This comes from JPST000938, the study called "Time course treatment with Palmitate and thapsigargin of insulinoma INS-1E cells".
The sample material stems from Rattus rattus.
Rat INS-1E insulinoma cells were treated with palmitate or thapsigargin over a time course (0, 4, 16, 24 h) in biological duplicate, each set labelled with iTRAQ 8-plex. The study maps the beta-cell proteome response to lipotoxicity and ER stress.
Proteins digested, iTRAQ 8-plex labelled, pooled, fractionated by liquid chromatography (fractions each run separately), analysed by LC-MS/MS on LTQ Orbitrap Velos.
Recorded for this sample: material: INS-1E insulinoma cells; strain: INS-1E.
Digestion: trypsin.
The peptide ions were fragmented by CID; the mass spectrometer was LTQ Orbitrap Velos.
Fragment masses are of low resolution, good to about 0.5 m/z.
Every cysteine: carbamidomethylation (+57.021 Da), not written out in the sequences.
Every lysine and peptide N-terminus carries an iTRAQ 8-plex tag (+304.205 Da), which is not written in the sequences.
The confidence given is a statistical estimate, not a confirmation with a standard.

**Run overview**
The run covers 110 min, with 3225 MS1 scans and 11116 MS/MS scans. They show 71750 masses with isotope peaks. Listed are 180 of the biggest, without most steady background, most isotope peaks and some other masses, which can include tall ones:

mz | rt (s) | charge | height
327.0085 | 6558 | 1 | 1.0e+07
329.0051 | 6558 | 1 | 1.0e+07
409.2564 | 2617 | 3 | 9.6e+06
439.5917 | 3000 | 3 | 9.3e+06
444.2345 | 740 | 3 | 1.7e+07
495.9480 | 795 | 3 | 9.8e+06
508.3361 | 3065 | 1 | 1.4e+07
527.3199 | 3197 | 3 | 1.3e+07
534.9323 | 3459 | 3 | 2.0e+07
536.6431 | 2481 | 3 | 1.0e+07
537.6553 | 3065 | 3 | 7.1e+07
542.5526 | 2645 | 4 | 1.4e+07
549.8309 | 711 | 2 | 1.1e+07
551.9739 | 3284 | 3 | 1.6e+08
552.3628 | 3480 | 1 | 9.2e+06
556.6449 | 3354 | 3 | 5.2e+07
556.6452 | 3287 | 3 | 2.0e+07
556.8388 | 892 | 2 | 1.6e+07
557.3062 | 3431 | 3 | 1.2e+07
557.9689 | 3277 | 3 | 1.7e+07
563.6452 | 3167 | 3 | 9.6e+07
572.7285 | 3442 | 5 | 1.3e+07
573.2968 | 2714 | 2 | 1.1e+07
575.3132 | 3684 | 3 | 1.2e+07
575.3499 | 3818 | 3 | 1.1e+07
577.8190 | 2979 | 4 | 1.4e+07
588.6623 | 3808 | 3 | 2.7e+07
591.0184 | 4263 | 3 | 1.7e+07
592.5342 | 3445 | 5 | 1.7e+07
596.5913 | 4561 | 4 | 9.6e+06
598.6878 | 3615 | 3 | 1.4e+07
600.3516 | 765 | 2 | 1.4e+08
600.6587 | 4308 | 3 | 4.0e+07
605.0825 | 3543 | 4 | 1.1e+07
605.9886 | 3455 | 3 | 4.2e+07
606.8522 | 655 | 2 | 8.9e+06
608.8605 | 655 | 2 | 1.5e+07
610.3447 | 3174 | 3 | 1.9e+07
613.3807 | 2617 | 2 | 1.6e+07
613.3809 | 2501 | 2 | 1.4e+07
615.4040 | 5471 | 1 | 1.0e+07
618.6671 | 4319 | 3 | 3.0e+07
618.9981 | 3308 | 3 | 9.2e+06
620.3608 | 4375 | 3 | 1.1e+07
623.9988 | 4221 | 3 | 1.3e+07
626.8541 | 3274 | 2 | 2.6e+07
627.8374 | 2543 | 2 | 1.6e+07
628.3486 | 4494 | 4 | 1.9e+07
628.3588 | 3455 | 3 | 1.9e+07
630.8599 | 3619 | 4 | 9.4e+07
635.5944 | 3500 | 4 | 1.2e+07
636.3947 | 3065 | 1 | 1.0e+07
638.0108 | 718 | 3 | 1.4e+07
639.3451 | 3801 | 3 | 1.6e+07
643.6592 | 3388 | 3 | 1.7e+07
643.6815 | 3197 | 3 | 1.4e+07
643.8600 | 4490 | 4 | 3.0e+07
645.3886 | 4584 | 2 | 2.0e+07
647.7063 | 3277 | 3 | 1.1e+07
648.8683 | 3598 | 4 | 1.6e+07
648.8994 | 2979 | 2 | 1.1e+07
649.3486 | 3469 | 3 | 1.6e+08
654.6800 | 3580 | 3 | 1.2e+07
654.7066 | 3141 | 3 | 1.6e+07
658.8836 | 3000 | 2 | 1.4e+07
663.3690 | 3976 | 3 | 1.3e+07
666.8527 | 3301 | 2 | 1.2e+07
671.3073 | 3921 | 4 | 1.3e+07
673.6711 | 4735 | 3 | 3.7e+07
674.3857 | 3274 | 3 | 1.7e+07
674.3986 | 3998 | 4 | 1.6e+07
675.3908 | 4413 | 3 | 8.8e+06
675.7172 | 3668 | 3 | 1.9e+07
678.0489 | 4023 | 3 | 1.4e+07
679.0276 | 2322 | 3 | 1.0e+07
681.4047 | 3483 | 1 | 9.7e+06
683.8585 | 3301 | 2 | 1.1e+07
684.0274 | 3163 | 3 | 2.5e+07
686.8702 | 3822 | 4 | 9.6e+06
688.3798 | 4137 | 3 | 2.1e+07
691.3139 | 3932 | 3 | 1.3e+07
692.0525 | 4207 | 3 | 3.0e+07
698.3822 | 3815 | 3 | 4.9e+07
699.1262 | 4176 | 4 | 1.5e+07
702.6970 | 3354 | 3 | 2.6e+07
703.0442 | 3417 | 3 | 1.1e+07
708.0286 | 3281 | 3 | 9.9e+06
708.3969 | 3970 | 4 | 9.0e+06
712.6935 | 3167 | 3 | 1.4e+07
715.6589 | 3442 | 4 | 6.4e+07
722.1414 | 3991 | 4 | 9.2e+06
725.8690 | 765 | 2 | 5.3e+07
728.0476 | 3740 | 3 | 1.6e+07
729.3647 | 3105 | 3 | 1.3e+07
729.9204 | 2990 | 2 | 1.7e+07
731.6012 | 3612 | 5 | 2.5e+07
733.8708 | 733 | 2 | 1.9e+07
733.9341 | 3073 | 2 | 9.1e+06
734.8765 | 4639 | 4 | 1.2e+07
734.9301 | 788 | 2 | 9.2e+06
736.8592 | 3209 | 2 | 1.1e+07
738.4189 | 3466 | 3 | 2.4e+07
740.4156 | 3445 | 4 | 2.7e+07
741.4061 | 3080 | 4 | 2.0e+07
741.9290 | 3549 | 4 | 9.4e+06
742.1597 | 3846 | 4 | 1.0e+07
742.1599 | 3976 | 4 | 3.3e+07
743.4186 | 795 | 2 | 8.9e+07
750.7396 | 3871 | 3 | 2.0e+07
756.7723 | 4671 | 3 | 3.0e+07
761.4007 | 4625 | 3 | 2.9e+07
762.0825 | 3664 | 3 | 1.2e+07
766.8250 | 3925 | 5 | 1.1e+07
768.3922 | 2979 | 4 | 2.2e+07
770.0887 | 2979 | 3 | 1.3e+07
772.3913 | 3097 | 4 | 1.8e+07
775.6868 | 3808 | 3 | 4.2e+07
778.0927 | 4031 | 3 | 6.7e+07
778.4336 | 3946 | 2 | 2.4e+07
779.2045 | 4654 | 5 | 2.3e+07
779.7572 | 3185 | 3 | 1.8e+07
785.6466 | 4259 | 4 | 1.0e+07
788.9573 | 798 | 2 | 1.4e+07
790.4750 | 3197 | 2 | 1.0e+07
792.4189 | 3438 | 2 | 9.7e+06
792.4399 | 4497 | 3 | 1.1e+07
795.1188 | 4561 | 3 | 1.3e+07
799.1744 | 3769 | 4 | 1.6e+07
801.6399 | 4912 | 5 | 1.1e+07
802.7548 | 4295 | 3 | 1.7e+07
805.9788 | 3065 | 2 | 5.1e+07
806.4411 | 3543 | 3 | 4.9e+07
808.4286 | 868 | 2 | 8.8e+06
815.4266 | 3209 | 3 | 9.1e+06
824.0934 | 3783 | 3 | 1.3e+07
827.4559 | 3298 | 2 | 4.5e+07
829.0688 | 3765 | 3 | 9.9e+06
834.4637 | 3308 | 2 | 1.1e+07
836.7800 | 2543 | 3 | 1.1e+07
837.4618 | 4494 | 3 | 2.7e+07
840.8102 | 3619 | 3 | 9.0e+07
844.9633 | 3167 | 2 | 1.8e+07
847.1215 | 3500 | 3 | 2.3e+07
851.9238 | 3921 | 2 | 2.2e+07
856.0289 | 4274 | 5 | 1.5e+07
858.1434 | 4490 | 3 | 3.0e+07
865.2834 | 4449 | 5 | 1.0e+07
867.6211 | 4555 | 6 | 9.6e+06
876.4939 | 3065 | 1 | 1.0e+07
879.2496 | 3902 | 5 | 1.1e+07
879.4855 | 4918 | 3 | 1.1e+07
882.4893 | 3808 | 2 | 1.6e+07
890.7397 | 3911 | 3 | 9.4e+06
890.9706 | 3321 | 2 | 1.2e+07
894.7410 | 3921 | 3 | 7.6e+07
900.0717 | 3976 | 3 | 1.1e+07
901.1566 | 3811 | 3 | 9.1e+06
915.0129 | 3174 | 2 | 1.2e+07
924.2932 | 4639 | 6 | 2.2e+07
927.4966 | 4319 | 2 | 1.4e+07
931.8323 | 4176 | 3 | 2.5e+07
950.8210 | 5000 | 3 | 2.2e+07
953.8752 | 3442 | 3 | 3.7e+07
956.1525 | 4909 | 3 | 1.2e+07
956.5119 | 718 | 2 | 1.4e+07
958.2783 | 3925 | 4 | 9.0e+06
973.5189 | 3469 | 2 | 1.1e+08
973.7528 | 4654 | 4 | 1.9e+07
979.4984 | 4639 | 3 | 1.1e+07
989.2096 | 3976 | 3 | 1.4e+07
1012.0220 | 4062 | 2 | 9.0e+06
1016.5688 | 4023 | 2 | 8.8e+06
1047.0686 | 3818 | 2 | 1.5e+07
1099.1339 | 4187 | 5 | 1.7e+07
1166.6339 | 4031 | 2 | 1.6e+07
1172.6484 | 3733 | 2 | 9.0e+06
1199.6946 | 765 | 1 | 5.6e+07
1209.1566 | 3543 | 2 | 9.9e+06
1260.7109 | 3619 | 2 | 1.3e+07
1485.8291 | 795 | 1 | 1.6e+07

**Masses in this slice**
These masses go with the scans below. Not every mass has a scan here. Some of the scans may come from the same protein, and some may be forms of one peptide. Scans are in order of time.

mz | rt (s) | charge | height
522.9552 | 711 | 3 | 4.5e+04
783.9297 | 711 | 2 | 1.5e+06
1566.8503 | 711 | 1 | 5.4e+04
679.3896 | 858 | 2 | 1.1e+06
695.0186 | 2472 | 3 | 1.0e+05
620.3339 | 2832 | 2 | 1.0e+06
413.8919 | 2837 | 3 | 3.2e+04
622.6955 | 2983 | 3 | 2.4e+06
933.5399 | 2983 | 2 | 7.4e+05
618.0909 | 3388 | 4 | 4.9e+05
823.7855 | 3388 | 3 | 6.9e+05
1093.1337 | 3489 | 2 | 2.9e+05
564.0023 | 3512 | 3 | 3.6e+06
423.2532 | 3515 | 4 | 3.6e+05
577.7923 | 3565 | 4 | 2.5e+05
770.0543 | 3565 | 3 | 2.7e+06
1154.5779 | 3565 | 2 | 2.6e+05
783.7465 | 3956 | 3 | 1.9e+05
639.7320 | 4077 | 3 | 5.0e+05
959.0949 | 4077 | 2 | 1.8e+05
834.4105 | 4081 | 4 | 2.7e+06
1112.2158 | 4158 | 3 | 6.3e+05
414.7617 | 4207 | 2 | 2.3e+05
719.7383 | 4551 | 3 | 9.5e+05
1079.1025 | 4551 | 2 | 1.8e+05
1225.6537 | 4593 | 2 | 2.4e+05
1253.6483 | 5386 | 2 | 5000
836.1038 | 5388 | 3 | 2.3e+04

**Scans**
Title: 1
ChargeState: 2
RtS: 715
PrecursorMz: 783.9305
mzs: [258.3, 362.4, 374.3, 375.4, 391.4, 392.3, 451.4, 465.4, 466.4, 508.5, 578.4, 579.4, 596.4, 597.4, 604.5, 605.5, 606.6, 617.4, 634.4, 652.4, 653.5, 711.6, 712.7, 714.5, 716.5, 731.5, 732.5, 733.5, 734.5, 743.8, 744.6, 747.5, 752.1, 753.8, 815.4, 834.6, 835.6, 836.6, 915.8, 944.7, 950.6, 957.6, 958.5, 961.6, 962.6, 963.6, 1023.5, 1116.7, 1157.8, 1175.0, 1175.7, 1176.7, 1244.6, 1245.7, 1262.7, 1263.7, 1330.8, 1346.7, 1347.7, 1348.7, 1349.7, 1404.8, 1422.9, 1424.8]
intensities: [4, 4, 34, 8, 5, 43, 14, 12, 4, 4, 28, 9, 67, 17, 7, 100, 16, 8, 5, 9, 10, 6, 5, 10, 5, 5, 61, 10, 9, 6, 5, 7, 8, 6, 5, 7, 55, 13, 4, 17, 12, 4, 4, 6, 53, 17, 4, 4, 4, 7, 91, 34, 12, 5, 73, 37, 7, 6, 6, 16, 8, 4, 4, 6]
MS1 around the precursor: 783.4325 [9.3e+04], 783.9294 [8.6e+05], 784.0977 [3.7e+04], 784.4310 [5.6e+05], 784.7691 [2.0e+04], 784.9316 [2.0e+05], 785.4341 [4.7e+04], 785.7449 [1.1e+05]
Peptide: SPQDTEPGK
Est. probability: 0.99
Protein: Prostate androgen-regulated mucin-like protein 1 homolog (Parm1, Q6P9X9, Rattus norvegicus)
Assigned peaks: 392.3 [b1]; 451.4 [y1]; 508.5 [y2]; 605.5 [y3]; 606.6 [y3 13C]; 617.4 [b3]; 714.5 [b4-H2O]; 716.5 [y4-H2O]; 732.5 [b4]; 733.5 [b4 13C]; 734.5 [y4]; 815.4 [b5-H2O]; 835.6 [y5]; 836.6 [y5 13C]; 944.7 [b6-H2O]; 950.6 [y6]; 962.6 [b6]; 963.6 [b6 13C]; 1116.7 [b8]; 1157.8 [y8-H2O]; 1175.7 [y8]; 1176.7 [y8 13C]

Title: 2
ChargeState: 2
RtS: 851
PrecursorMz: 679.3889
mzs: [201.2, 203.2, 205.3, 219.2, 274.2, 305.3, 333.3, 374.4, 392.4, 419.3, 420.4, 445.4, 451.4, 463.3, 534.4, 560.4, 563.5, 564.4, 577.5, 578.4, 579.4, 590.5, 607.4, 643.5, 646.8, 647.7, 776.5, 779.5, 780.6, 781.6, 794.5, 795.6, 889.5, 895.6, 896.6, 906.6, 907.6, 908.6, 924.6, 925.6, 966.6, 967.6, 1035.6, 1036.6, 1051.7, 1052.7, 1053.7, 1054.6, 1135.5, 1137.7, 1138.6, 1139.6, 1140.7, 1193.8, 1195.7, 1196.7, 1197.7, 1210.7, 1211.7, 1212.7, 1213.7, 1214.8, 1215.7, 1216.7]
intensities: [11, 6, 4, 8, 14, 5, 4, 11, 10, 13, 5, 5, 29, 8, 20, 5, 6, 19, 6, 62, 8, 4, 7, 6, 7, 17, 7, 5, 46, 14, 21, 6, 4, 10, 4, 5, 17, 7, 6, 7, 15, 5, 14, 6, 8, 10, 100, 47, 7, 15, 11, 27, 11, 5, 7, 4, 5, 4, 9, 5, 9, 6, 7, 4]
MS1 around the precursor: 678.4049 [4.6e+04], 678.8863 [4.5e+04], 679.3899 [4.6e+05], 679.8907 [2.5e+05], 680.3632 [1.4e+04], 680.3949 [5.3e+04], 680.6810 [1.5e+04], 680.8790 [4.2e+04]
Peptide: SADSELK
Est. probability: 0.80
Protein: E3 SUMO-protein ligase RanBP2 (Ranbp2, A0A8I5YC36, Rattus norvegicus), if the peptide is right
Assigned peaks: 392.4 [b1]; 445.4 [b2-H2O]; 451.4 [y1]; 463.3 [b2]; 560.4 [b3-H2O]; 564.4 [y2]; 578.4 [b3]; 579.4 [b3 13C]; 776.5 [b5-H2O]; 780.6 [y4]; 781.6 [y4 13C]; 794.5 [b5]; 795.6 [b5 13C]; 889.5 [b6-H2O]; 895.6 [y5]; 896.6 [y5 13C]; 907.6 [b6]; 908.6 [b6 13C]; 966.6 [y6]; 967.6 [y6 13C]

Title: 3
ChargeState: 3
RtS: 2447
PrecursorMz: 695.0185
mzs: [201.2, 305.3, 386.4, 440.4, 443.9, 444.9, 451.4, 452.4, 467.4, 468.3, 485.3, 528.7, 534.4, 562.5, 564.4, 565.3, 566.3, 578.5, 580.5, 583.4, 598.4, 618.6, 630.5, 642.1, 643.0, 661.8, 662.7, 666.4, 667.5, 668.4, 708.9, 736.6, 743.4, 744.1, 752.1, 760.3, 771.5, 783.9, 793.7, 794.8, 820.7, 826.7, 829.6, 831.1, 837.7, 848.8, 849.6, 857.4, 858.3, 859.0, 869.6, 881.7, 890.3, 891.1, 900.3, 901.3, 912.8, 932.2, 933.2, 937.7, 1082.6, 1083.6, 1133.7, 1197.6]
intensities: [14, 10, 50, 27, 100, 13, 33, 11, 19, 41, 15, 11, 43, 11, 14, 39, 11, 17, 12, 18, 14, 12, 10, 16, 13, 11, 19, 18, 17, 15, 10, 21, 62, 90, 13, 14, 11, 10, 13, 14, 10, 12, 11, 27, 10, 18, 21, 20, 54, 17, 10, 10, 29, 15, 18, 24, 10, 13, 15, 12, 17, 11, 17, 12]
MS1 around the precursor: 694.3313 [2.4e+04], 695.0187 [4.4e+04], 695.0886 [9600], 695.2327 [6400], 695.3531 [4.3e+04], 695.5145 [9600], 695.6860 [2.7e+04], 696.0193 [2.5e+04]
Peptide: no peptide assigned

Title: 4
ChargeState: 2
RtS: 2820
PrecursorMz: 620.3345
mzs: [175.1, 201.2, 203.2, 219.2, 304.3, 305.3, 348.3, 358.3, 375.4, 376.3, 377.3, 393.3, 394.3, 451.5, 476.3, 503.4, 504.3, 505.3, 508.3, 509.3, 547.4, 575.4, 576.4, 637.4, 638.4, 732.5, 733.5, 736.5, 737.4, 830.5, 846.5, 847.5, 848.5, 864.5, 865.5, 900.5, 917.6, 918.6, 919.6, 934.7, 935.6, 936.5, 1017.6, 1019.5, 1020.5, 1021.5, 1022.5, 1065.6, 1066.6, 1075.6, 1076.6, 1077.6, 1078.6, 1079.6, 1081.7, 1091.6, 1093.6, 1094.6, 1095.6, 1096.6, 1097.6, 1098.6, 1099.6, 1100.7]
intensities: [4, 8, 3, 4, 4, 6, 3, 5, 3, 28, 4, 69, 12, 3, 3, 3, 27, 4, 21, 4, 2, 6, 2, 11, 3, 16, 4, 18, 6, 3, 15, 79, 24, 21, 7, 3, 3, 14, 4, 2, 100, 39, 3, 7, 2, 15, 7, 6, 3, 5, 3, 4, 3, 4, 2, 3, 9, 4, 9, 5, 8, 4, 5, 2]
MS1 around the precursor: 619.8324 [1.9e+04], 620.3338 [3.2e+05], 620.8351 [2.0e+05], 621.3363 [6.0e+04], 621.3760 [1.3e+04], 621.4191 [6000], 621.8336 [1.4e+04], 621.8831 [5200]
Peptide: AQVEDAFR
Est. probability: 0.99
Protein: Fatty acid synthase (Fasn, P12785, Rattus norvegicus)
Assigned peaks: 175.1 [y1]; 304.3 [y2-H2O]; 305.3 [y2-NH3]; 348.3 [a1]; 375.4 [y3-H2O]; 376.3 [b1]; 377.3 [b1 13C]; 393.3 [y3]; 394.3 [y3 13C]; 476.3 [a2]; 504.3 [b2]; 505.3 [b2 13C]; 508.3 [y4]; 509.3 [y4 13C]; 575.4 [a3]; 637.4 [y5]; 638.4 [y5 13C]; 732.5 [b4]; 733.5 [b4 13C]; 736.5 [y6]; 737.4 [y6 13C]; 830.5 [b5-NH3]; 846.5 [y7-H2O]; 847.5 [b5]; 848.5 [b5 13C]; 864.5 [y7]; 865.5 [y7 13C]; 900.5 [b6-H2O]; 918.6 [b6]; 919.6 [b6 13C]; 1065.6 [b7]; 1066.6 [b7 13C]

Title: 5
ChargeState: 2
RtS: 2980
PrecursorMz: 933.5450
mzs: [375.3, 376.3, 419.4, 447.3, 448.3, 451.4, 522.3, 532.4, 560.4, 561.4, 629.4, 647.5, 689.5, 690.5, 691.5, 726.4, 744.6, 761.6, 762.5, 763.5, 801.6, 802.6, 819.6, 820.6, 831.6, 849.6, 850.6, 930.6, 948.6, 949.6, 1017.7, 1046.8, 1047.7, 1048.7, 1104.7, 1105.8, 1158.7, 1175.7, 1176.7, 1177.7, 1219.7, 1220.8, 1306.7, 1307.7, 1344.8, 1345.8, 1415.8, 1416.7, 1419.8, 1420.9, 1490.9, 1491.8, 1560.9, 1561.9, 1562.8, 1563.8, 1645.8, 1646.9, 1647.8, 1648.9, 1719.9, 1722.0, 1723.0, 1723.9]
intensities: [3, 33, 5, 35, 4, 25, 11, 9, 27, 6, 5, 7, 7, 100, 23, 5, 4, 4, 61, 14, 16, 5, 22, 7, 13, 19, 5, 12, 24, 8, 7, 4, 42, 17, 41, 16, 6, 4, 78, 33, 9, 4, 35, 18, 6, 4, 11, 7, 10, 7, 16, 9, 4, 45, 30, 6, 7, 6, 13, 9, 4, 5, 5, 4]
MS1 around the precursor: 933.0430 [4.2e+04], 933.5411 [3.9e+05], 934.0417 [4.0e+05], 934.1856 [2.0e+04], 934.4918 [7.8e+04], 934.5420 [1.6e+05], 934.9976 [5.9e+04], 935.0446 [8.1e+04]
Peptide: AAISDSVVEPAAK
Est. probability: 0.99
Protein: Villin-1 (Vil1, A6JVU7, Rattus norvegicus)
Assigned peaks: 376.3 [b1]; 419.4 [a2]; 447.3 [b2]; 448.3 [b2 13C]; 451.4 [y1]; 522.3 [y2]; 532.4 [a3]; 560.4 [b3]; 561.4 [b3 13C]; 629.4 [b4-H2O]; 647.5 [b4]; 690.5 [y4]; 691.5 [y4 13C]; 744.6 [b5-H2O]; 762.5 [b5]; 763.5 [b5 13C]; 801.6 [y5-H2O]; 819.6 [y5]; 820.6 [y5 13C]; 831.6 [b6-H2O]; 849.6 [b6]; 850.6 [b6 13C]; 930.6 [b7-H2O]; 948.6 [b7]; 949.6 [b7 13C]; 1017.7 [y7]; 1047.7 [b8]; 1048.7 [b8 13C]; 1104.7 [y8]; 1105.8 [y8 13C]; 1158.7 [b9-H2O]; 1176.7 [b9]; 1177.7 [b9 13C]; 1219.7 [y9]; 1220.8 [y9 13C]; 1306.7 [y10]; 1307.7 [y10 13C]; 1344.8 [b11]; 1345.8 [b11 13C]; 1415.8 [b12]; 1416.7 [b12 13C]; 1419.8 [y11]; 1420.9 [y11 13C]; 1490.9 [y12]; 1491.8 [y12 13C]

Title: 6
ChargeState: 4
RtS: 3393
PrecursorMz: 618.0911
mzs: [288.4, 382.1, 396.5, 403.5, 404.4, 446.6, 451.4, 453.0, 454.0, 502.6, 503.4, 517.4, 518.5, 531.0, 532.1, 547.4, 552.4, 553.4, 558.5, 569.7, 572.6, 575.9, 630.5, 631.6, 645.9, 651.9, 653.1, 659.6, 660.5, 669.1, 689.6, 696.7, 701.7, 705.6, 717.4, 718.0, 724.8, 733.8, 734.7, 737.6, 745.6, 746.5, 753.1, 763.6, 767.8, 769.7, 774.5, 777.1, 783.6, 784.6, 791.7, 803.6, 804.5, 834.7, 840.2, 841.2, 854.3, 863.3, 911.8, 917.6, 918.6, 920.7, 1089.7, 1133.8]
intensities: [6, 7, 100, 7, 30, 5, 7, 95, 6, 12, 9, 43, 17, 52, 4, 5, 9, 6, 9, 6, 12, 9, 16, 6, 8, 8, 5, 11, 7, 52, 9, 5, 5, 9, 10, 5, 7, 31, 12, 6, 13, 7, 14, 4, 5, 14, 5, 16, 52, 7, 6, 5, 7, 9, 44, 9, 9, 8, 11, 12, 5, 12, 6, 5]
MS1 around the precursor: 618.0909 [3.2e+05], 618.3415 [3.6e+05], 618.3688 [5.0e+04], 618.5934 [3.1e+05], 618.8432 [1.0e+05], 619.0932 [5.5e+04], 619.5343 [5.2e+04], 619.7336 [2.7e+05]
Peptide: VILDGDSEEM[Oxidation]GVIPSKR
Est. probability: 0.99
Protein: Disks large homolog 2 (Dlg2, Q63622, Rattus norvegicus)
Assigned peaks: 396.5 [y4^2]; 404.4 [b1]; 453.0 [y5^2]; 502.6 [y6^2]; 517.4 [b2]; 518.5 [b2 13C]; 531.0 [y7^2]; 558.5 [b8-H2O^2]; 575.9 [y13^3]; 630.5 [b3]; 631.6 [b3 13C]; 669.1 [y9^2]; 689.6 [y16^3]; 705.6 [b10^2]; 733.8 [y10^2 or b11^2]; 745.6 [b4]; 746.5 [b4 13C]; 777.1 [y11^2]; 783.6 [b12^2]; 791.7 [y4]; 834.7 [y12^2]; 840.2 [b13^2]; 863.3 [y13^2]; 917.6 [b6]; 918.6 [b6 13C]; 920.7 [y14^2]; 1133.8 [b8]

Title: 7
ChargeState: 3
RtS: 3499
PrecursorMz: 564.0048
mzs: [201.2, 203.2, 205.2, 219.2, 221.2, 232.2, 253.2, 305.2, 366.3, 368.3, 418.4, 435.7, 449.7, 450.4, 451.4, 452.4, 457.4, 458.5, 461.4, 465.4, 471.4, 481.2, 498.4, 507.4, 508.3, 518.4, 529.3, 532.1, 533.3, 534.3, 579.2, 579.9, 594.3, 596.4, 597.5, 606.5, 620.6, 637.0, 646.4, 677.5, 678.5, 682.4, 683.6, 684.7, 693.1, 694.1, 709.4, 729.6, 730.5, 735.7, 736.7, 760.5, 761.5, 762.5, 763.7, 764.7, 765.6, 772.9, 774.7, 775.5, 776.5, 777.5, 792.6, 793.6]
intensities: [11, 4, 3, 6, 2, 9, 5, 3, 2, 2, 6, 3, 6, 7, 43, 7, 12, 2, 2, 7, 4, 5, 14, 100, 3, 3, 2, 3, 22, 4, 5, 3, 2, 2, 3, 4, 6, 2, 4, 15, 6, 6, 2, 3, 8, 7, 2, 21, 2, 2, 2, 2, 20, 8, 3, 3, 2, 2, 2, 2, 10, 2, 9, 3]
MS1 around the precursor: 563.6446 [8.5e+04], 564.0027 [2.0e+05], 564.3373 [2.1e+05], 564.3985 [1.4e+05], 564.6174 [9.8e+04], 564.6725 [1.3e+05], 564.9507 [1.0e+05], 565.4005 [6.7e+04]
Peptide: IDLDHDLIK
Est. probability: 0.99
Protein: E3 ubiquitin/ISG15 ligase TRIM25 (Trim25, Q6P7B3, Rattus norvegicus)
Assigned peaks: 418.4 [b1]; 451.4 [y1]; 452.4 [y1 13C]; 465.4 [y5^2]; 498.4 [b6-H2O^2]; 507.4 [b6^2]; 533.3 [b2]; 534.3 [b2 13C]; 646.4 [b3]; 677.5 [y3]; 678.5 [y3 13C]; 761.5 [b4]; 762.5 [b4 13C]; 792.6 [y4]; 793.6 [y4 13C]

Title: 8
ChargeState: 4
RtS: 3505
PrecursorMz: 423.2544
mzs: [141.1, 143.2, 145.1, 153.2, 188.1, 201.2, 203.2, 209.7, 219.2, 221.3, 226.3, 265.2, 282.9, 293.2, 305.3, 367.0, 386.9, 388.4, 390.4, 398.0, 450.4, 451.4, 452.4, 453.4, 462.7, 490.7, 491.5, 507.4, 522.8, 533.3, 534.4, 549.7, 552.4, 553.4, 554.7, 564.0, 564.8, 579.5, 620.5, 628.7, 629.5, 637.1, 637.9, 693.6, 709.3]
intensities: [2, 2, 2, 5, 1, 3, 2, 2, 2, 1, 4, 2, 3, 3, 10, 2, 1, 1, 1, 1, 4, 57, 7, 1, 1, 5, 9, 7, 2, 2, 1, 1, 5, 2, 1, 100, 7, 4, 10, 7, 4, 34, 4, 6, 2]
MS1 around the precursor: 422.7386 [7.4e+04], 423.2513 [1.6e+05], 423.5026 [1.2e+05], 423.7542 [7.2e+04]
Same neutral mass as scan 7, at another charge and at about the same time. The peaks in common include scan 7's b2, b6^2 and y1.
Peptide: IDLDHDLIK
Est. probability: 0.99
Protein: E3 ubiquitin/ISG15 ligase TRIM25 (Trim25, Q6P7B3, Rattus norvegicus)
Assigned peaks: 226.3 [y1^2]; 282.9 [y2^2]; 451.4 [y1]; 452.4 [y1 13C]; 507.4 [b6^2]; 533.3 [b2]; 564.0 [b7^2]; 579.5 [y7^2]; 620.5 [b8^2]; 637.1 [y8^2]

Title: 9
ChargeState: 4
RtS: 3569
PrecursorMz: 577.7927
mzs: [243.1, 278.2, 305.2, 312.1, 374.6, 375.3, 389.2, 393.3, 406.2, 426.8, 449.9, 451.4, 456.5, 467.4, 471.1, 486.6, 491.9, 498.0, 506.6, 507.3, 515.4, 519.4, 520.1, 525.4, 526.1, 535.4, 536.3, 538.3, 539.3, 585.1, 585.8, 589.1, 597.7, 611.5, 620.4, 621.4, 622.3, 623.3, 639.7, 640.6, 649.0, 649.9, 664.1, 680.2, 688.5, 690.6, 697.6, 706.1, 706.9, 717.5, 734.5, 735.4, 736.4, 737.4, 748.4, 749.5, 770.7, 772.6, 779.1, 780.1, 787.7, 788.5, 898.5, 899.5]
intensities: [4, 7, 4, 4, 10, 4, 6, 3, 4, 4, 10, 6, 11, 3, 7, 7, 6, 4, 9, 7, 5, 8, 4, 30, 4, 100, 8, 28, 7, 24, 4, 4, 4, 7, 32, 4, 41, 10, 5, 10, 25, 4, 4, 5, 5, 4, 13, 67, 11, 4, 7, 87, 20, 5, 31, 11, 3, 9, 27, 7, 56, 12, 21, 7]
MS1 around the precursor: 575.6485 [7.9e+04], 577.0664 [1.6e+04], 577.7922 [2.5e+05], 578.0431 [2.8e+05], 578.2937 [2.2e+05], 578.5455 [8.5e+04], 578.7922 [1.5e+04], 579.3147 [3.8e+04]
Peptide: SDDIYNQVSAYPLPEHR
Est. probability: 0.99
Protein: WASH complex subunit 5 (Washc5, A0A8I6AFP0, Rattus norvegicus)
Assigned peaks: 312.1 [y2]; 449.9 [b5^2]; 456.5 [y7^2]; 491.9 [y8^2]; 507.3 [b2]; 525.4 [y13^3]; 535.4 [y9^2]; 538.3 [y4]; 539.3 [y4 13C]; 585.1 [y10^2]; 620.4 [b8^2]; 622.3 [b3]; 623.3 [b3 13C]; 649.0 [y11^2]; 706.1 [y12^2]; 735.4 [b4]; 736.4 [b4 13C]; 748.4 [y6]; 749.5 [y6 13C]; 787.7 [y13^2]; 898.5 [b5]; 899.5 [b5 13C]

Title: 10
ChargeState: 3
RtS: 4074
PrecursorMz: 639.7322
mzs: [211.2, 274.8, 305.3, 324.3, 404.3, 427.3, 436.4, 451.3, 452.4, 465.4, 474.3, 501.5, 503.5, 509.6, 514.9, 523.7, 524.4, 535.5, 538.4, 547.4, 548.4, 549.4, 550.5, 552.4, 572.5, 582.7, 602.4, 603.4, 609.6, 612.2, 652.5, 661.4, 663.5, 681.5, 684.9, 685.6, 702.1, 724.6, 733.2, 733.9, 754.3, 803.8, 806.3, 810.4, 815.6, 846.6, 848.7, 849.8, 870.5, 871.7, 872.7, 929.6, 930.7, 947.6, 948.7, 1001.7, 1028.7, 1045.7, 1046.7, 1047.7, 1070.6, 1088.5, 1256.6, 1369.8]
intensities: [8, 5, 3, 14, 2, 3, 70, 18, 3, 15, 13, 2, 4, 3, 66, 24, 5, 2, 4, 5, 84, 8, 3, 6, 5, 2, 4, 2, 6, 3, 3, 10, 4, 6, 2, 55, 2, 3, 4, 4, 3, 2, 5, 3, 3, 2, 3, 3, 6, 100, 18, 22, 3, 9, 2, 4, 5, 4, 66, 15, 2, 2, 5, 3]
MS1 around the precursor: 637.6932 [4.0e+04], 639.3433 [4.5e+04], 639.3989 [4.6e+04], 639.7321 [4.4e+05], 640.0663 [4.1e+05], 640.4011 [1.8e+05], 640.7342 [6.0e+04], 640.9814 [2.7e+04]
Peptide: VVVEDTVPIIPK
Est. probability: 0.99
Protein: Short transient receptor potential channel 4 (Trpc4, O35119, Rattus norvegicus)
Assigned peaks: 274.8 [y2^2]; 404.3 [b1]; 436.4 [y5^2]; 451.3 [y1]; 452.4 [y1 13C]; 465.4 [b6-H2O^2]; 474.3 [b6^2]; 503.5 [b2]; 514.9 [b7-H2O^2]; 523.7 [b7^2]; 548.4 [y2]; 549.4 [y2 13C]; 572.5 [b8^2]; 602.4 [b3]; 661.4 [y3]; 685.6 [b10^2]; 733.9 [b11^2]; 846.6 [b5]; 871.7 [y5]; 872.7 [y5 13C]; 929.6 [b6-H2O]; 930.7 [b6-H2O 13C]; 947.6 [b6]; 948.7 [b6 13C]; 1028.7 [b7-H2O]; 1046.7 [b7]; 1047.7 [b7 13C]; 1256.6 [b9]; 1369.8 [b10]

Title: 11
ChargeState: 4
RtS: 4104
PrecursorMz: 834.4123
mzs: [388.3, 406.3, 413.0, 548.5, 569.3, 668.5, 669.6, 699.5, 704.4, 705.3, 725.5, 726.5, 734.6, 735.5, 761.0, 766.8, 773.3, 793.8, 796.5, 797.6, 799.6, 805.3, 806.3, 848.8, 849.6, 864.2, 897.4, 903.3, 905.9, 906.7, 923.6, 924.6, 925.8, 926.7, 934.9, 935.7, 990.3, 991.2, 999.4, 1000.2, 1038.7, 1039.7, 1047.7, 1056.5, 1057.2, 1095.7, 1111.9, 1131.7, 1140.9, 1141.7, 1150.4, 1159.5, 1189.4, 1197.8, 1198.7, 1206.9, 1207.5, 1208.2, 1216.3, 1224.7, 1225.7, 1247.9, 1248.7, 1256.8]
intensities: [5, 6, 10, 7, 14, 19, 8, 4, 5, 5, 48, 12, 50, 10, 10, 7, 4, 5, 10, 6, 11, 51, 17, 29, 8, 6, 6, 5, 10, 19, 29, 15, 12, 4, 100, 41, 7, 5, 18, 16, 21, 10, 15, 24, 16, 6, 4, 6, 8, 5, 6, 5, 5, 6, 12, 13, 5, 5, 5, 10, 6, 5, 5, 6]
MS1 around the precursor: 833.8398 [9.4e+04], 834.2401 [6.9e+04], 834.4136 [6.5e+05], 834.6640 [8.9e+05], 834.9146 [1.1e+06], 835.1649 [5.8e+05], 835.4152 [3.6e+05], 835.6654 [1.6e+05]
Peptide: TYVGVVDGENEGDSPQLM[Oxidation]AIM[Oxidation]NHVLGPR
Est. probability: 0.90
Protein: Villin-1 (Vil1, A6JVU7, Rattus norvegicus)
Assigned peaks: 406.3 [b1]; 413.0 [b5^2]; 569.3 [b2]; 668.5 [b3]; 669.6 [b3 13C]; 725.5 [b4]; 726.5 [b4 13C]; 734.6 [b11^2]; 796.5 [a5 or y14-NH3^2]; 805.3 [y14^2]; 848.8 [y15^2]; 864.2 [b14^2]; 905.9 [y16^2]; 923.6 [b6]; 924.6 [b6 13C]; 934.9 [y17^2]; 999.4 [y18^2]; 1038.7 [b7]; 1039.7 [b7 13C]; 1056.5 [y19^2]; 1095.7 [b8]; 1198.7 [b20^2]; 1206.9 [y22^2]; 1224.7 [b9]; 1225.7 [b9 13C]

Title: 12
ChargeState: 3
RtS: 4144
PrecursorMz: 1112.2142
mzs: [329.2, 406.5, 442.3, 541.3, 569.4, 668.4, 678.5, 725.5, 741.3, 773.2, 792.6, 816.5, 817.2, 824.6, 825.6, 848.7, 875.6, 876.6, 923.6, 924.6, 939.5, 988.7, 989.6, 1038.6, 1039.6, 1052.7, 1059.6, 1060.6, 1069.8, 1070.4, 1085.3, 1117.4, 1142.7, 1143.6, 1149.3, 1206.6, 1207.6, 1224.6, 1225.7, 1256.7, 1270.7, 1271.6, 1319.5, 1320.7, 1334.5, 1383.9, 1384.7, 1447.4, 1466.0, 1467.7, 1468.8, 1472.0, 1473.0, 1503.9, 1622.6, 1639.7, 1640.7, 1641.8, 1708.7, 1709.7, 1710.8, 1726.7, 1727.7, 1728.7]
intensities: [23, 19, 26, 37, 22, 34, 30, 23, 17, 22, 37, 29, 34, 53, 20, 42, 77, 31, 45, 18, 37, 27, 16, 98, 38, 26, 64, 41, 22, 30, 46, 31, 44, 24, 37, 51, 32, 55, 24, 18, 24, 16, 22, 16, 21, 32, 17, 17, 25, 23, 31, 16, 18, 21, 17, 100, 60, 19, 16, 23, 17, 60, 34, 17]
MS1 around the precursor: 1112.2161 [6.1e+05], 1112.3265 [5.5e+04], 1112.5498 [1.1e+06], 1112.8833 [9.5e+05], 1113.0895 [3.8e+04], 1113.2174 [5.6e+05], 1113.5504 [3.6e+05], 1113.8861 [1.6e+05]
Same neutral mass as scan 11, at another charge. The peaks in common include scan 11's b2, b3, b4, b6, b7, b9, y15^2 and y22^2.
Peptide: TYVGVVDGENEGDSPQLM[Oxidation]AIM[Oxidation]NHVLGPR
Est. probability: 0.99
Protein: Villin-1 (Vil1, A6JVU7, Rattus norvegicus)
Assigned peaks: 329.2 [y3]; 406.5 [b1]; 442.3 [y4]; 541.3 [y5]; 569.4 [b2]; 668.4 [b3]; 678.5 [y6]; 725.5 [b4]; 792.6 [y7]; 824.6 [b5]; 825.6 [b5 13C]; 848.7 [y15^2]; 923.6 [b6]; 924.6 [b6 13C]; 939.5 [y8]; 1038.6 [b7]; 1039.6 [b7 13C]; 1052.7 [y9]; 1149.3 [y21^2]; 1206.6 [y22^2]; 1224.6 [b9]; 1225.7 [b9 13C]; 1270.7 [y11]; 1271.6 [y11 13C]; 1334.5 [y25^2]; 1383.9 [y26^2 or y12]; 1447.4 [b24^2]; 1467.7 [b11]; 1503.9 [b25^2]; 1639.7 [b13]; 1640.7 [b13 13C]; 1726.7 [b14]; 1727.7 [b14 13C]

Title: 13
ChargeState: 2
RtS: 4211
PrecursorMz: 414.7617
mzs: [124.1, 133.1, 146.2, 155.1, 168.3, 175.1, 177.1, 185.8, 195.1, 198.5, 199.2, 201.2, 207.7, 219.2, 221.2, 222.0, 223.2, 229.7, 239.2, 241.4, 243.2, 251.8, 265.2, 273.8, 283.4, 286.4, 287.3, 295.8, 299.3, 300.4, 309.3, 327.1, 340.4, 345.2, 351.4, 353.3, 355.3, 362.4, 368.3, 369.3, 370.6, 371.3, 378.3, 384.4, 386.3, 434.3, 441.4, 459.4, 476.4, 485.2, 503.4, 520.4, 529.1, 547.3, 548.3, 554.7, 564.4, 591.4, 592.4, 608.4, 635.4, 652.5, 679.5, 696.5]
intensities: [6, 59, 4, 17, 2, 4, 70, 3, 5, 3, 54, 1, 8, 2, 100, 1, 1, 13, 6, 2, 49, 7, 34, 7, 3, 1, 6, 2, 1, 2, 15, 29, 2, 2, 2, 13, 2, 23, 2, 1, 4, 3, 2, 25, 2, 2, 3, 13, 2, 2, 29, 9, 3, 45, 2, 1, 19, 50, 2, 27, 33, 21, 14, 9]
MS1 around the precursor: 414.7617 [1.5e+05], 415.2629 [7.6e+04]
Peptide: unknown

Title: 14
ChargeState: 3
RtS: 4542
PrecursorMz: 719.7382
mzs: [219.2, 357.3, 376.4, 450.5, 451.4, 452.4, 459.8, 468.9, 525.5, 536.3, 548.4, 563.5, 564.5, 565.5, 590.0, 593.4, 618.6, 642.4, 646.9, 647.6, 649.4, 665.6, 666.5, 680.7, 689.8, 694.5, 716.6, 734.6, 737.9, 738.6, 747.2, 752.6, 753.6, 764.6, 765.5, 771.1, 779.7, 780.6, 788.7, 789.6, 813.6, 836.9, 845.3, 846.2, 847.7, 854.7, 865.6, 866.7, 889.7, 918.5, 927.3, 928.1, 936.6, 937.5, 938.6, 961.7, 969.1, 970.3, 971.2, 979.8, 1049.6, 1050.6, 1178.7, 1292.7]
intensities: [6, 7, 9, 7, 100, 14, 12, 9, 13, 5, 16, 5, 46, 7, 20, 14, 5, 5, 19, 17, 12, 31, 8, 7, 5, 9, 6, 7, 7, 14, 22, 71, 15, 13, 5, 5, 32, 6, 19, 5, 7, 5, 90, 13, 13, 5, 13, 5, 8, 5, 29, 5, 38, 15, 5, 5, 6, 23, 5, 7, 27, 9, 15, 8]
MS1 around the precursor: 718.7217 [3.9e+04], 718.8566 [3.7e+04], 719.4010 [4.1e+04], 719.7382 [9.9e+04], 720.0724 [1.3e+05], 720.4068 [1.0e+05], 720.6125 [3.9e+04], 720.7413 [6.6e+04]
Peptide: ACIDTALENLSTLK
Est. probability: 0.99
Protein: Fatty acid synthase (Fasn, P12785, Rattus norvegicus)
Assigned peaks: 376.4 [b1]; 451.4 [y1]; 452.4 [y1 13C]; 468.9 [b6^2]; 525.5 [b7^2]; 536.3 [b2]; 564.5 [y2]; 565.5 [y2 13C]; 590.0 [b8^2]; 646.9 [b9^2 or y9^2]; 649.4 [b3]; 665.6 [y3]; 666.5 [y3 13C]; 694.5 [b10-H2O^2]; 734.6 [y4-H2O]; 747.2 [b11^2]; 752.6 [y4]; 753.6 [y4 13C]; 764.6 [b4]; 765.5 [b4 13C]; 788.7 [b12-H2O^2]; 845.3 [b13-H2O^2]; 847.7 [y5-H2O]; 865.6 [y5]; 866.7 [y5 13C]; 918.5 [b6-H2O]; 936.6 [b6]; 937.5 [b6 13C]; 961.7 [y6-H2O]; 979.8 [y6]; 1049.6 [b7]; 1050.6 [b7 13C]; 1178.7 [b8]; 1292.7 [b9]

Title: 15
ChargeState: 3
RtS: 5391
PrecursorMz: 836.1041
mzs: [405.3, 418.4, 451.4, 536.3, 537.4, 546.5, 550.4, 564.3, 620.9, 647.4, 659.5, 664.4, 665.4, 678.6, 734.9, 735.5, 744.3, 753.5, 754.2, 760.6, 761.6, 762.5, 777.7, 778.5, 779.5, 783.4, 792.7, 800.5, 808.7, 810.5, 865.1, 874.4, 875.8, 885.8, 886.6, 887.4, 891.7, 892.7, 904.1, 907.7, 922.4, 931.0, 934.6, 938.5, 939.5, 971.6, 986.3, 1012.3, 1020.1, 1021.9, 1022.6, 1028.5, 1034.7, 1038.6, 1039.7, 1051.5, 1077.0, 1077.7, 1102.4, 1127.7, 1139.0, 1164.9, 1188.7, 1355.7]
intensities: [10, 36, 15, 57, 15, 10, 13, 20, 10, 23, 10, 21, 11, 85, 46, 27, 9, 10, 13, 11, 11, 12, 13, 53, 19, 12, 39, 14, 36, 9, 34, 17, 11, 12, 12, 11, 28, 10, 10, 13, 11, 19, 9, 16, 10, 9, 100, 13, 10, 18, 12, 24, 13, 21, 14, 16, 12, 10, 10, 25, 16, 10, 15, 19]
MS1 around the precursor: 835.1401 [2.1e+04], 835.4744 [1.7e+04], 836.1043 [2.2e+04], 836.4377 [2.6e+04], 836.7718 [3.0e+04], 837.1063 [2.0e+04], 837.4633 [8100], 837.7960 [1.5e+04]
Peptide: ISSCM[Oxidation]EVLDLFLNQPHAVL
Est. probability: 0.99
Protein: Fatty acid synthase (Fasn, P12785, Rattus norvegicus)
Assigned peaks: 418.4 [b1]; 536.3 [y5]; 537.4 [y5 13C]; 647.4 [y6-NH3]; 664.4 [y6]; 665.4 [y6 13C]; 678.6 [b9^2]; 734.9 [b10^2]; 778.5 [y7]; 779.5 [y7 13C]; 808.7 [b11^2]; 865.1 [b12^2]; 891.7 [y8]; 892.7 [y8 13C]; 922.4 [b13^2]; 986.3 [b14^2]; 1028.5 [b6]; 1034.7 [b15^2]; 1038.6 [y9]; 1039.7 [y9 13C]; 1127.7 [b7]; 1139.0 [b17^2]; 1355.7 [b9]

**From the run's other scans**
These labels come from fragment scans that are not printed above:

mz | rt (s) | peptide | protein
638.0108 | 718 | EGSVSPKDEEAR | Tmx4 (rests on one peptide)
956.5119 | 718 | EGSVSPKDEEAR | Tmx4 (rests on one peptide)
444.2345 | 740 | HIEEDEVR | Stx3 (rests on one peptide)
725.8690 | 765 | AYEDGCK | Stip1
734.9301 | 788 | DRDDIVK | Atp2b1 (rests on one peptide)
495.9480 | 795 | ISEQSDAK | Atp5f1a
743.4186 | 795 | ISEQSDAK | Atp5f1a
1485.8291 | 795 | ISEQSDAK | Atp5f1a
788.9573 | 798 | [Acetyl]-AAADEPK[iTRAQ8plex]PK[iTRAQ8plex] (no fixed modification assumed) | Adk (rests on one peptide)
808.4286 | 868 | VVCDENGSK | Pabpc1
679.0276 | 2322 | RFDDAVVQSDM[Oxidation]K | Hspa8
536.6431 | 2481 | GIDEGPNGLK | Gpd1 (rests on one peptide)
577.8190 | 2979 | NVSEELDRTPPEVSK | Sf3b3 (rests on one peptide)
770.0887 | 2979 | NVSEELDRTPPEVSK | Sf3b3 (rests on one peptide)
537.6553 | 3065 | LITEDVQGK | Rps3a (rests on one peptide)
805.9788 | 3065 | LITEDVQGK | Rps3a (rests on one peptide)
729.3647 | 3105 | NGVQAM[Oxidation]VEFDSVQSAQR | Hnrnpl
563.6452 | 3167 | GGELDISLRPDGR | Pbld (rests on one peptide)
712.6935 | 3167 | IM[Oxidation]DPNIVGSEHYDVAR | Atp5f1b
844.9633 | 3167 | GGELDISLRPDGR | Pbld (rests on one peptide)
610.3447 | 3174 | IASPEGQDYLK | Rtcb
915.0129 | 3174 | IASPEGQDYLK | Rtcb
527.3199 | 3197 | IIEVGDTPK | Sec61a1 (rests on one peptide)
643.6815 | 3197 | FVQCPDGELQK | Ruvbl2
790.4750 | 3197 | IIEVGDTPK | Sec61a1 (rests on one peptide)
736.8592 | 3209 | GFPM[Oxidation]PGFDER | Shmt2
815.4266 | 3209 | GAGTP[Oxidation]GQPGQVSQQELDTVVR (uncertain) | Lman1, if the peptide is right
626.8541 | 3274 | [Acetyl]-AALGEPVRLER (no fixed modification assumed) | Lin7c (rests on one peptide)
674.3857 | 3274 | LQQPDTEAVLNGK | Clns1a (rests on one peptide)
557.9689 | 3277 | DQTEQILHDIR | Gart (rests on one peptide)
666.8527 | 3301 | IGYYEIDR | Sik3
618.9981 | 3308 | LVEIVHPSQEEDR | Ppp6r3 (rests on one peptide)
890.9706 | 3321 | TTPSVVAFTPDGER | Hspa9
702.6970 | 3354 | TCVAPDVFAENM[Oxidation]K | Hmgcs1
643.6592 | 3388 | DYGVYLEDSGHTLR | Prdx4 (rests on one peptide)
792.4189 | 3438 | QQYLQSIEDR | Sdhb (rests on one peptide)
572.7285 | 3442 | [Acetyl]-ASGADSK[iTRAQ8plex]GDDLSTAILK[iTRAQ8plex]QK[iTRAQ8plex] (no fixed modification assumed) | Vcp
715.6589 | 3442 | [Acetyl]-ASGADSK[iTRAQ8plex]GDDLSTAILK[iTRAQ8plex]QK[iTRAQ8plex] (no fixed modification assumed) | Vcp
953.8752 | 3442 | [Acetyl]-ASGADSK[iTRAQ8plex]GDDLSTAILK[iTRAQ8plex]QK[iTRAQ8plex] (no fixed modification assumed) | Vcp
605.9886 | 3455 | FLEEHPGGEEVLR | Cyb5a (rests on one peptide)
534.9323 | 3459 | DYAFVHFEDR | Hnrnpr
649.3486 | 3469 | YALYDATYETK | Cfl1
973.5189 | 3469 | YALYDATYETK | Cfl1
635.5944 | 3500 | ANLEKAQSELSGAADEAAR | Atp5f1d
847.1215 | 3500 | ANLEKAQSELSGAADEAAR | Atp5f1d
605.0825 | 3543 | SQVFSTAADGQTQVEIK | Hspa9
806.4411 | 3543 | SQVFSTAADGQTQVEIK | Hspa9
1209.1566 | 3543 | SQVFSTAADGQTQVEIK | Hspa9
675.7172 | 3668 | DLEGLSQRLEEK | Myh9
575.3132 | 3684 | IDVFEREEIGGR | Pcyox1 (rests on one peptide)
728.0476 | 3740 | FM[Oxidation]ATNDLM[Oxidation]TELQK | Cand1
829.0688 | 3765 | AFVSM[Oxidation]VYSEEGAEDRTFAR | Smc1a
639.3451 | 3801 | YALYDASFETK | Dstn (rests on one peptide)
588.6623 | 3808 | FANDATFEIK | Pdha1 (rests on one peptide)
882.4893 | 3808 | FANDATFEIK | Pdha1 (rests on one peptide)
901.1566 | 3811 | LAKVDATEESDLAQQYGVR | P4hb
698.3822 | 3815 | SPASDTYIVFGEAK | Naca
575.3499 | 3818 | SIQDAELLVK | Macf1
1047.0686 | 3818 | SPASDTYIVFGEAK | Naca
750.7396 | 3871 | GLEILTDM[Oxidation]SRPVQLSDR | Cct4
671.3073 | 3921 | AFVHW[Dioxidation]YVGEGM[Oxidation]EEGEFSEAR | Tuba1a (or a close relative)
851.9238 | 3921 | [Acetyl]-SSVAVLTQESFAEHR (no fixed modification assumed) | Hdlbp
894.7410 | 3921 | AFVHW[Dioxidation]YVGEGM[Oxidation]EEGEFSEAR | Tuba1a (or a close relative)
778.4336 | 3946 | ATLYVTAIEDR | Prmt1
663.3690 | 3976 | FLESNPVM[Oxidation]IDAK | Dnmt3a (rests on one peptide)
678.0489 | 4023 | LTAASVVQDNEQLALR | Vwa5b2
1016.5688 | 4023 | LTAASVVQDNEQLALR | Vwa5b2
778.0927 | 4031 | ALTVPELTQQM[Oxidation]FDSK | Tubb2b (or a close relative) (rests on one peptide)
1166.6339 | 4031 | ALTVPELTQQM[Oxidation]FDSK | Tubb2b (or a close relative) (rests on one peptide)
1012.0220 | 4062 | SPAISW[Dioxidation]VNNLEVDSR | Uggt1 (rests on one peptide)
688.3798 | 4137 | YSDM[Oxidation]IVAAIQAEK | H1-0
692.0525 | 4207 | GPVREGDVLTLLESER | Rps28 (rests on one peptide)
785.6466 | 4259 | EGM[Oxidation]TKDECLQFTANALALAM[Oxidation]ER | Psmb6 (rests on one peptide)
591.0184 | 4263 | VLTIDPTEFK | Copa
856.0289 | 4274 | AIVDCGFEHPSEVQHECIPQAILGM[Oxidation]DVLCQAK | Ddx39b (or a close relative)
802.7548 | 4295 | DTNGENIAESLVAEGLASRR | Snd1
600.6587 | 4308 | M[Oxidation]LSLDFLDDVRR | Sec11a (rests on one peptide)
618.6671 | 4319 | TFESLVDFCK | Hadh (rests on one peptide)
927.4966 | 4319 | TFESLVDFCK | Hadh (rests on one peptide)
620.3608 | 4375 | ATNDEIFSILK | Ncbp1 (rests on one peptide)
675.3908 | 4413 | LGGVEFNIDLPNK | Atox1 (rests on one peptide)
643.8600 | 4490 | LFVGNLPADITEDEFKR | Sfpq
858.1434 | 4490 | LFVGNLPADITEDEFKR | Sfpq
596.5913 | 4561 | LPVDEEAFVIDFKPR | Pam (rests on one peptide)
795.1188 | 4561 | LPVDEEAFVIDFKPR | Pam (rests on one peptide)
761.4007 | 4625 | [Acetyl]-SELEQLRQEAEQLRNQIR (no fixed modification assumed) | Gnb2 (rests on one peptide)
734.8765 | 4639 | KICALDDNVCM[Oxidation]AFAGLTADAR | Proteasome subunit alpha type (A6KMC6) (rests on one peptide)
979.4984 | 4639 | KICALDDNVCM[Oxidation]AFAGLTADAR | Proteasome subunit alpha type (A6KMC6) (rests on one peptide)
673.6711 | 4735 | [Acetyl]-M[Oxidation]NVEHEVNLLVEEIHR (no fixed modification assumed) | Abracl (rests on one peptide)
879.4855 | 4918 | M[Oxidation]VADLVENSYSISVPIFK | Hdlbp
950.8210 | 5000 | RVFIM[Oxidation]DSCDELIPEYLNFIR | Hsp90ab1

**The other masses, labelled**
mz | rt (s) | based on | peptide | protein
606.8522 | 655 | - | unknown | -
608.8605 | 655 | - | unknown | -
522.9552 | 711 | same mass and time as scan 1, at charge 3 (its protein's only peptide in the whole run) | SPQDTEPGK | Parm1 (rests on one peptide)
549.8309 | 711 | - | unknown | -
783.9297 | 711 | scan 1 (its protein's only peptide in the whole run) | SPQDTEPGK | Parm1 (rests on one peptide)
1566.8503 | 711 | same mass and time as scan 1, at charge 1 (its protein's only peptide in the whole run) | SPQDTEPGK | Parm1 (rests on one peptide)
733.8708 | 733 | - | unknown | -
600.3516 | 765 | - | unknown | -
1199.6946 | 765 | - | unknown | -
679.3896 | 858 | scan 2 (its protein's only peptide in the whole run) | SADSELK (uncertain) | Ranbp2, if the peptide is right (rests on one peptide)
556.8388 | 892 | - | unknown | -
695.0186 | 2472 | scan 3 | unknown | -
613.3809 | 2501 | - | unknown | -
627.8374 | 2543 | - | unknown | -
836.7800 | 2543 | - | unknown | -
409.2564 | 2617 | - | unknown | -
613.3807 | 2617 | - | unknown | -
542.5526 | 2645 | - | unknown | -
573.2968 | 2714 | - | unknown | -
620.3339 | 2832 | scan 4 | AQVEDAFR | Fasn
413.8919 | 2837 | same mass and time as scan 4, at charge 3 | AQVEDAFR | Fasn
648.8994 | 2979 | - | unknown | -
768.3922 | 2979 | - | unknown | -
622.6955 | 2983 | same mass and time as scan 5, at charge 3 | AAISDSVVEPAAK | Vil1
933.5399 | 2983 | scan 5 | AAISDSVVEPAAK | Vil1
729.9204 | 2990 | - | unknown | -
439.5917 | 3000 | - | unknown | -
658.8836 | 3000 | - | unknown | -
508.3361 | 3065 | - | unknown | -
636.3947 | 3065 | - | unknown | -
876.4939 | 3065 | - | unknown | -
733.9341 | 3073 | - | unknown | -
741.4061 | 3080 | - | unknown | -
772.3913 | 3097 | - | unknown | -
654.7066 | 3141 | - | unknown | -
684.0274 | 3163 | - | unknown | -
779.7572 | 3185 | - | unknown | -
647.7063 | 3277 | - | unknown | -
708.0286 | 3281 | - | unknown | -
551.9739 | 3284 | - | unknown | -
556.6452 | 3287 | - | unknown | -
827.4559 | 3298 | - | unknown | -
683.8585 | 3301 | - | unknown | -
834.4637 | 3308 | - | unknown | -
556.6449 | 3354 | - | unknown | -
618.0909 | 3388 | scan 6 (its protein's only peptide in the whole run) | VILDGDSEEM[Oxidation]GVIPSKR | Dlg2 (rests on one peptide)
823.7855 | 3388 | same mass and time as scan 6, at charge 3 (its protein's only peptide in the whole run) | VILDGDSEEM[Oxidation]GVIPSKR | Dlg2 (rests on one peptide)
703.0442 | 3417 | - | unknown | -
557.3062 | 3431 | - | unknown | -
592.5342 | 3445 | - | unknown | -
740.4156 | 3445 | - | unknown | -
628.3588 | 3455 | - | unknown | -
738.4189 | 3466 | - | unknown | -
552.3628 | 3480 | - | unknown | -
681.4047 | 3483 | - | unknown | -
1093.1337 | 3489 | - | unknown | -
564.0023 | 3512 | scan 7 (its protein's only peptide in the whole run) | IDLDHDLIK | Trim25 (rests on one peptide)
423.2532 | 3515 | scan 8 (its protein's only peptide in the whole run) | IDLDHDLIK | Trim25 (rests on one peptide)
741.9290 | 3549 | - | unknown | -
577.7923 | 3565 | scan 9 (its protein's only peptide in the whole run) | SDDIYNQVSAYPLPEHR | Washc5 (rests on one peptide)
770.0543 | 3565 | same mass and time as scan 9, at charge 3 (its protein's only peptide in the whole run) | SDDIYNQVSAYPLPEHR | Washc5 (rests on one peptide)
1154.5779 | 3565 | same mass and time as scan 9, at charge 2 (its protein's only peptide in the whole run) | SDDIYNQVSAYPLPEHR | Washc5 (rests on one peptide)
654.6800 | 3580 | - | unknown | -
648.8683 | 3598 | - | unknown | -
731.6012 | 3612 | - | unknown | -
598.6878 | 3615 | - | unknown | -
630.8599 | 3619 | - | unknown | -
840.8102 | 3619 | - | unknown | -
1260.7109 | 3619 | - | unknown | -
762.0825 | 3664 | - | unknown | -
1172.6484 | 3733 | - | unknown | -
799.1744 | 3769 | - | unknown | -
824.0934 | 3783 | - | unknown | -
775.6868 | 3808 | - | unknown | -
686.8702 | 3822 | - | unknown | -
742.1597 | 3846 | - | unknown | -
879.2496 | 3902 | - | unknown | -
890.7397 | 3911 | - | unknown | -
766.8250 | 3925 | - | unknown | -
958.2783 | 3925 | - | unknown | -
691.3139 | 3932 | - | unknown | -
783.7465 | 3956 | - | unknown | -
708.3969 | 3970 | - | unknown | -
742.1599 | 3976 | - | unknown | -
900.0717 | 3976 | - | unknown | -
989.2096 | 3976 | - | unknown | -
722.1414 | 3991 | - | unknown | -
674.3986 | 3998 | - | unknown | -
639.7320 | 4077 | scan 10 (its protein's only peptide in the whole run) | VVVEDTVPIIPK | Trpc4 (rests on one peptide)
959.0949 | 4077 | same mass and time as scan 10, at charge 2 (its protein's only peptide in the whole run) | VVVEDTVPIIPK | Trpc4 (rests on one peptide)
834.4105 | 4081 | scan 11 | TYVGVVDGENEGDSPQLM[Oxidation]AIM[Oxidation]NHVLGPR | Vil1
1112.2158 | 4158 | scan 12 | TYVGVVDGENEGDSPQLM[Oxidation]AIM[Oxidation]NHVLGPR | Vil1
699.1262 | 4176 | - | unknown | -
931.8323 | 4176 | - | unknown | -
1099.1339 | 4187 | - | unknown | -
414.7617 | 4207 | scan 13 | unknown | -
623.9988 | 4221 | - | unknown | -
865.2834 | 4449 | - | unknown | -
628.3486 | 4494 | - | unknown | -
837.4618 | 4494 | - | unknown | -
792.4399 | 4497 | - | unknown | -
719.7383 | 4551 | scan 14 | ACIDTALENLSTLK | Fasn
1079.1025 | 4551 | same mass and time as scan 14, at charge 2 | ACIDTALENLSTLK | Fasn
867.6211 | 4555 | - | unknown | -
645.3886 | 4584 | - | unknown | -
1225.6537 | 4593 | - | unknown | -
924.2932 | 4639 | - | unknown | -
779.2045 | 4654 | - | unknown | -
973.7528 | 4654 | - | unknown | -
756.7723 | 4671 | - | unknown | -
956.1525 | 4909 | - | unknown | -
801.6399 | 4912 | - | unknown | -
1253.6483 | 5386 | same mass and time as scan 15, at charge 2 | ISSCM[Oxidation]EVLDLFLNQPHAVL | Fasn
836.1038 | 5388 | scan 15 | ISSCM[Oxidation]EVLDLFLNQPHAVL | Fasn
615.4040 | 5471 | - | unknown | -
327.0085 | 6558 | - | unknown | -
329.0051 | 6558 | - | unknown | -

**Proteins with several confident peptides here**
- Scans 4, 14 and 15: 3 peptides of Fatty acid synthase (Fasn, P12785, Rattus norvegicus). These scans cover residues 1221-1234, 1828-1835 and 2082-2100 of its 2505 residues.
- Scans 5, 11 and 12: 2 peptides of Villin-1 (Vil1, A6JVU7, Rattus norvegicus). These scans cover residues 206-233 and 238-250 of its 827 residues.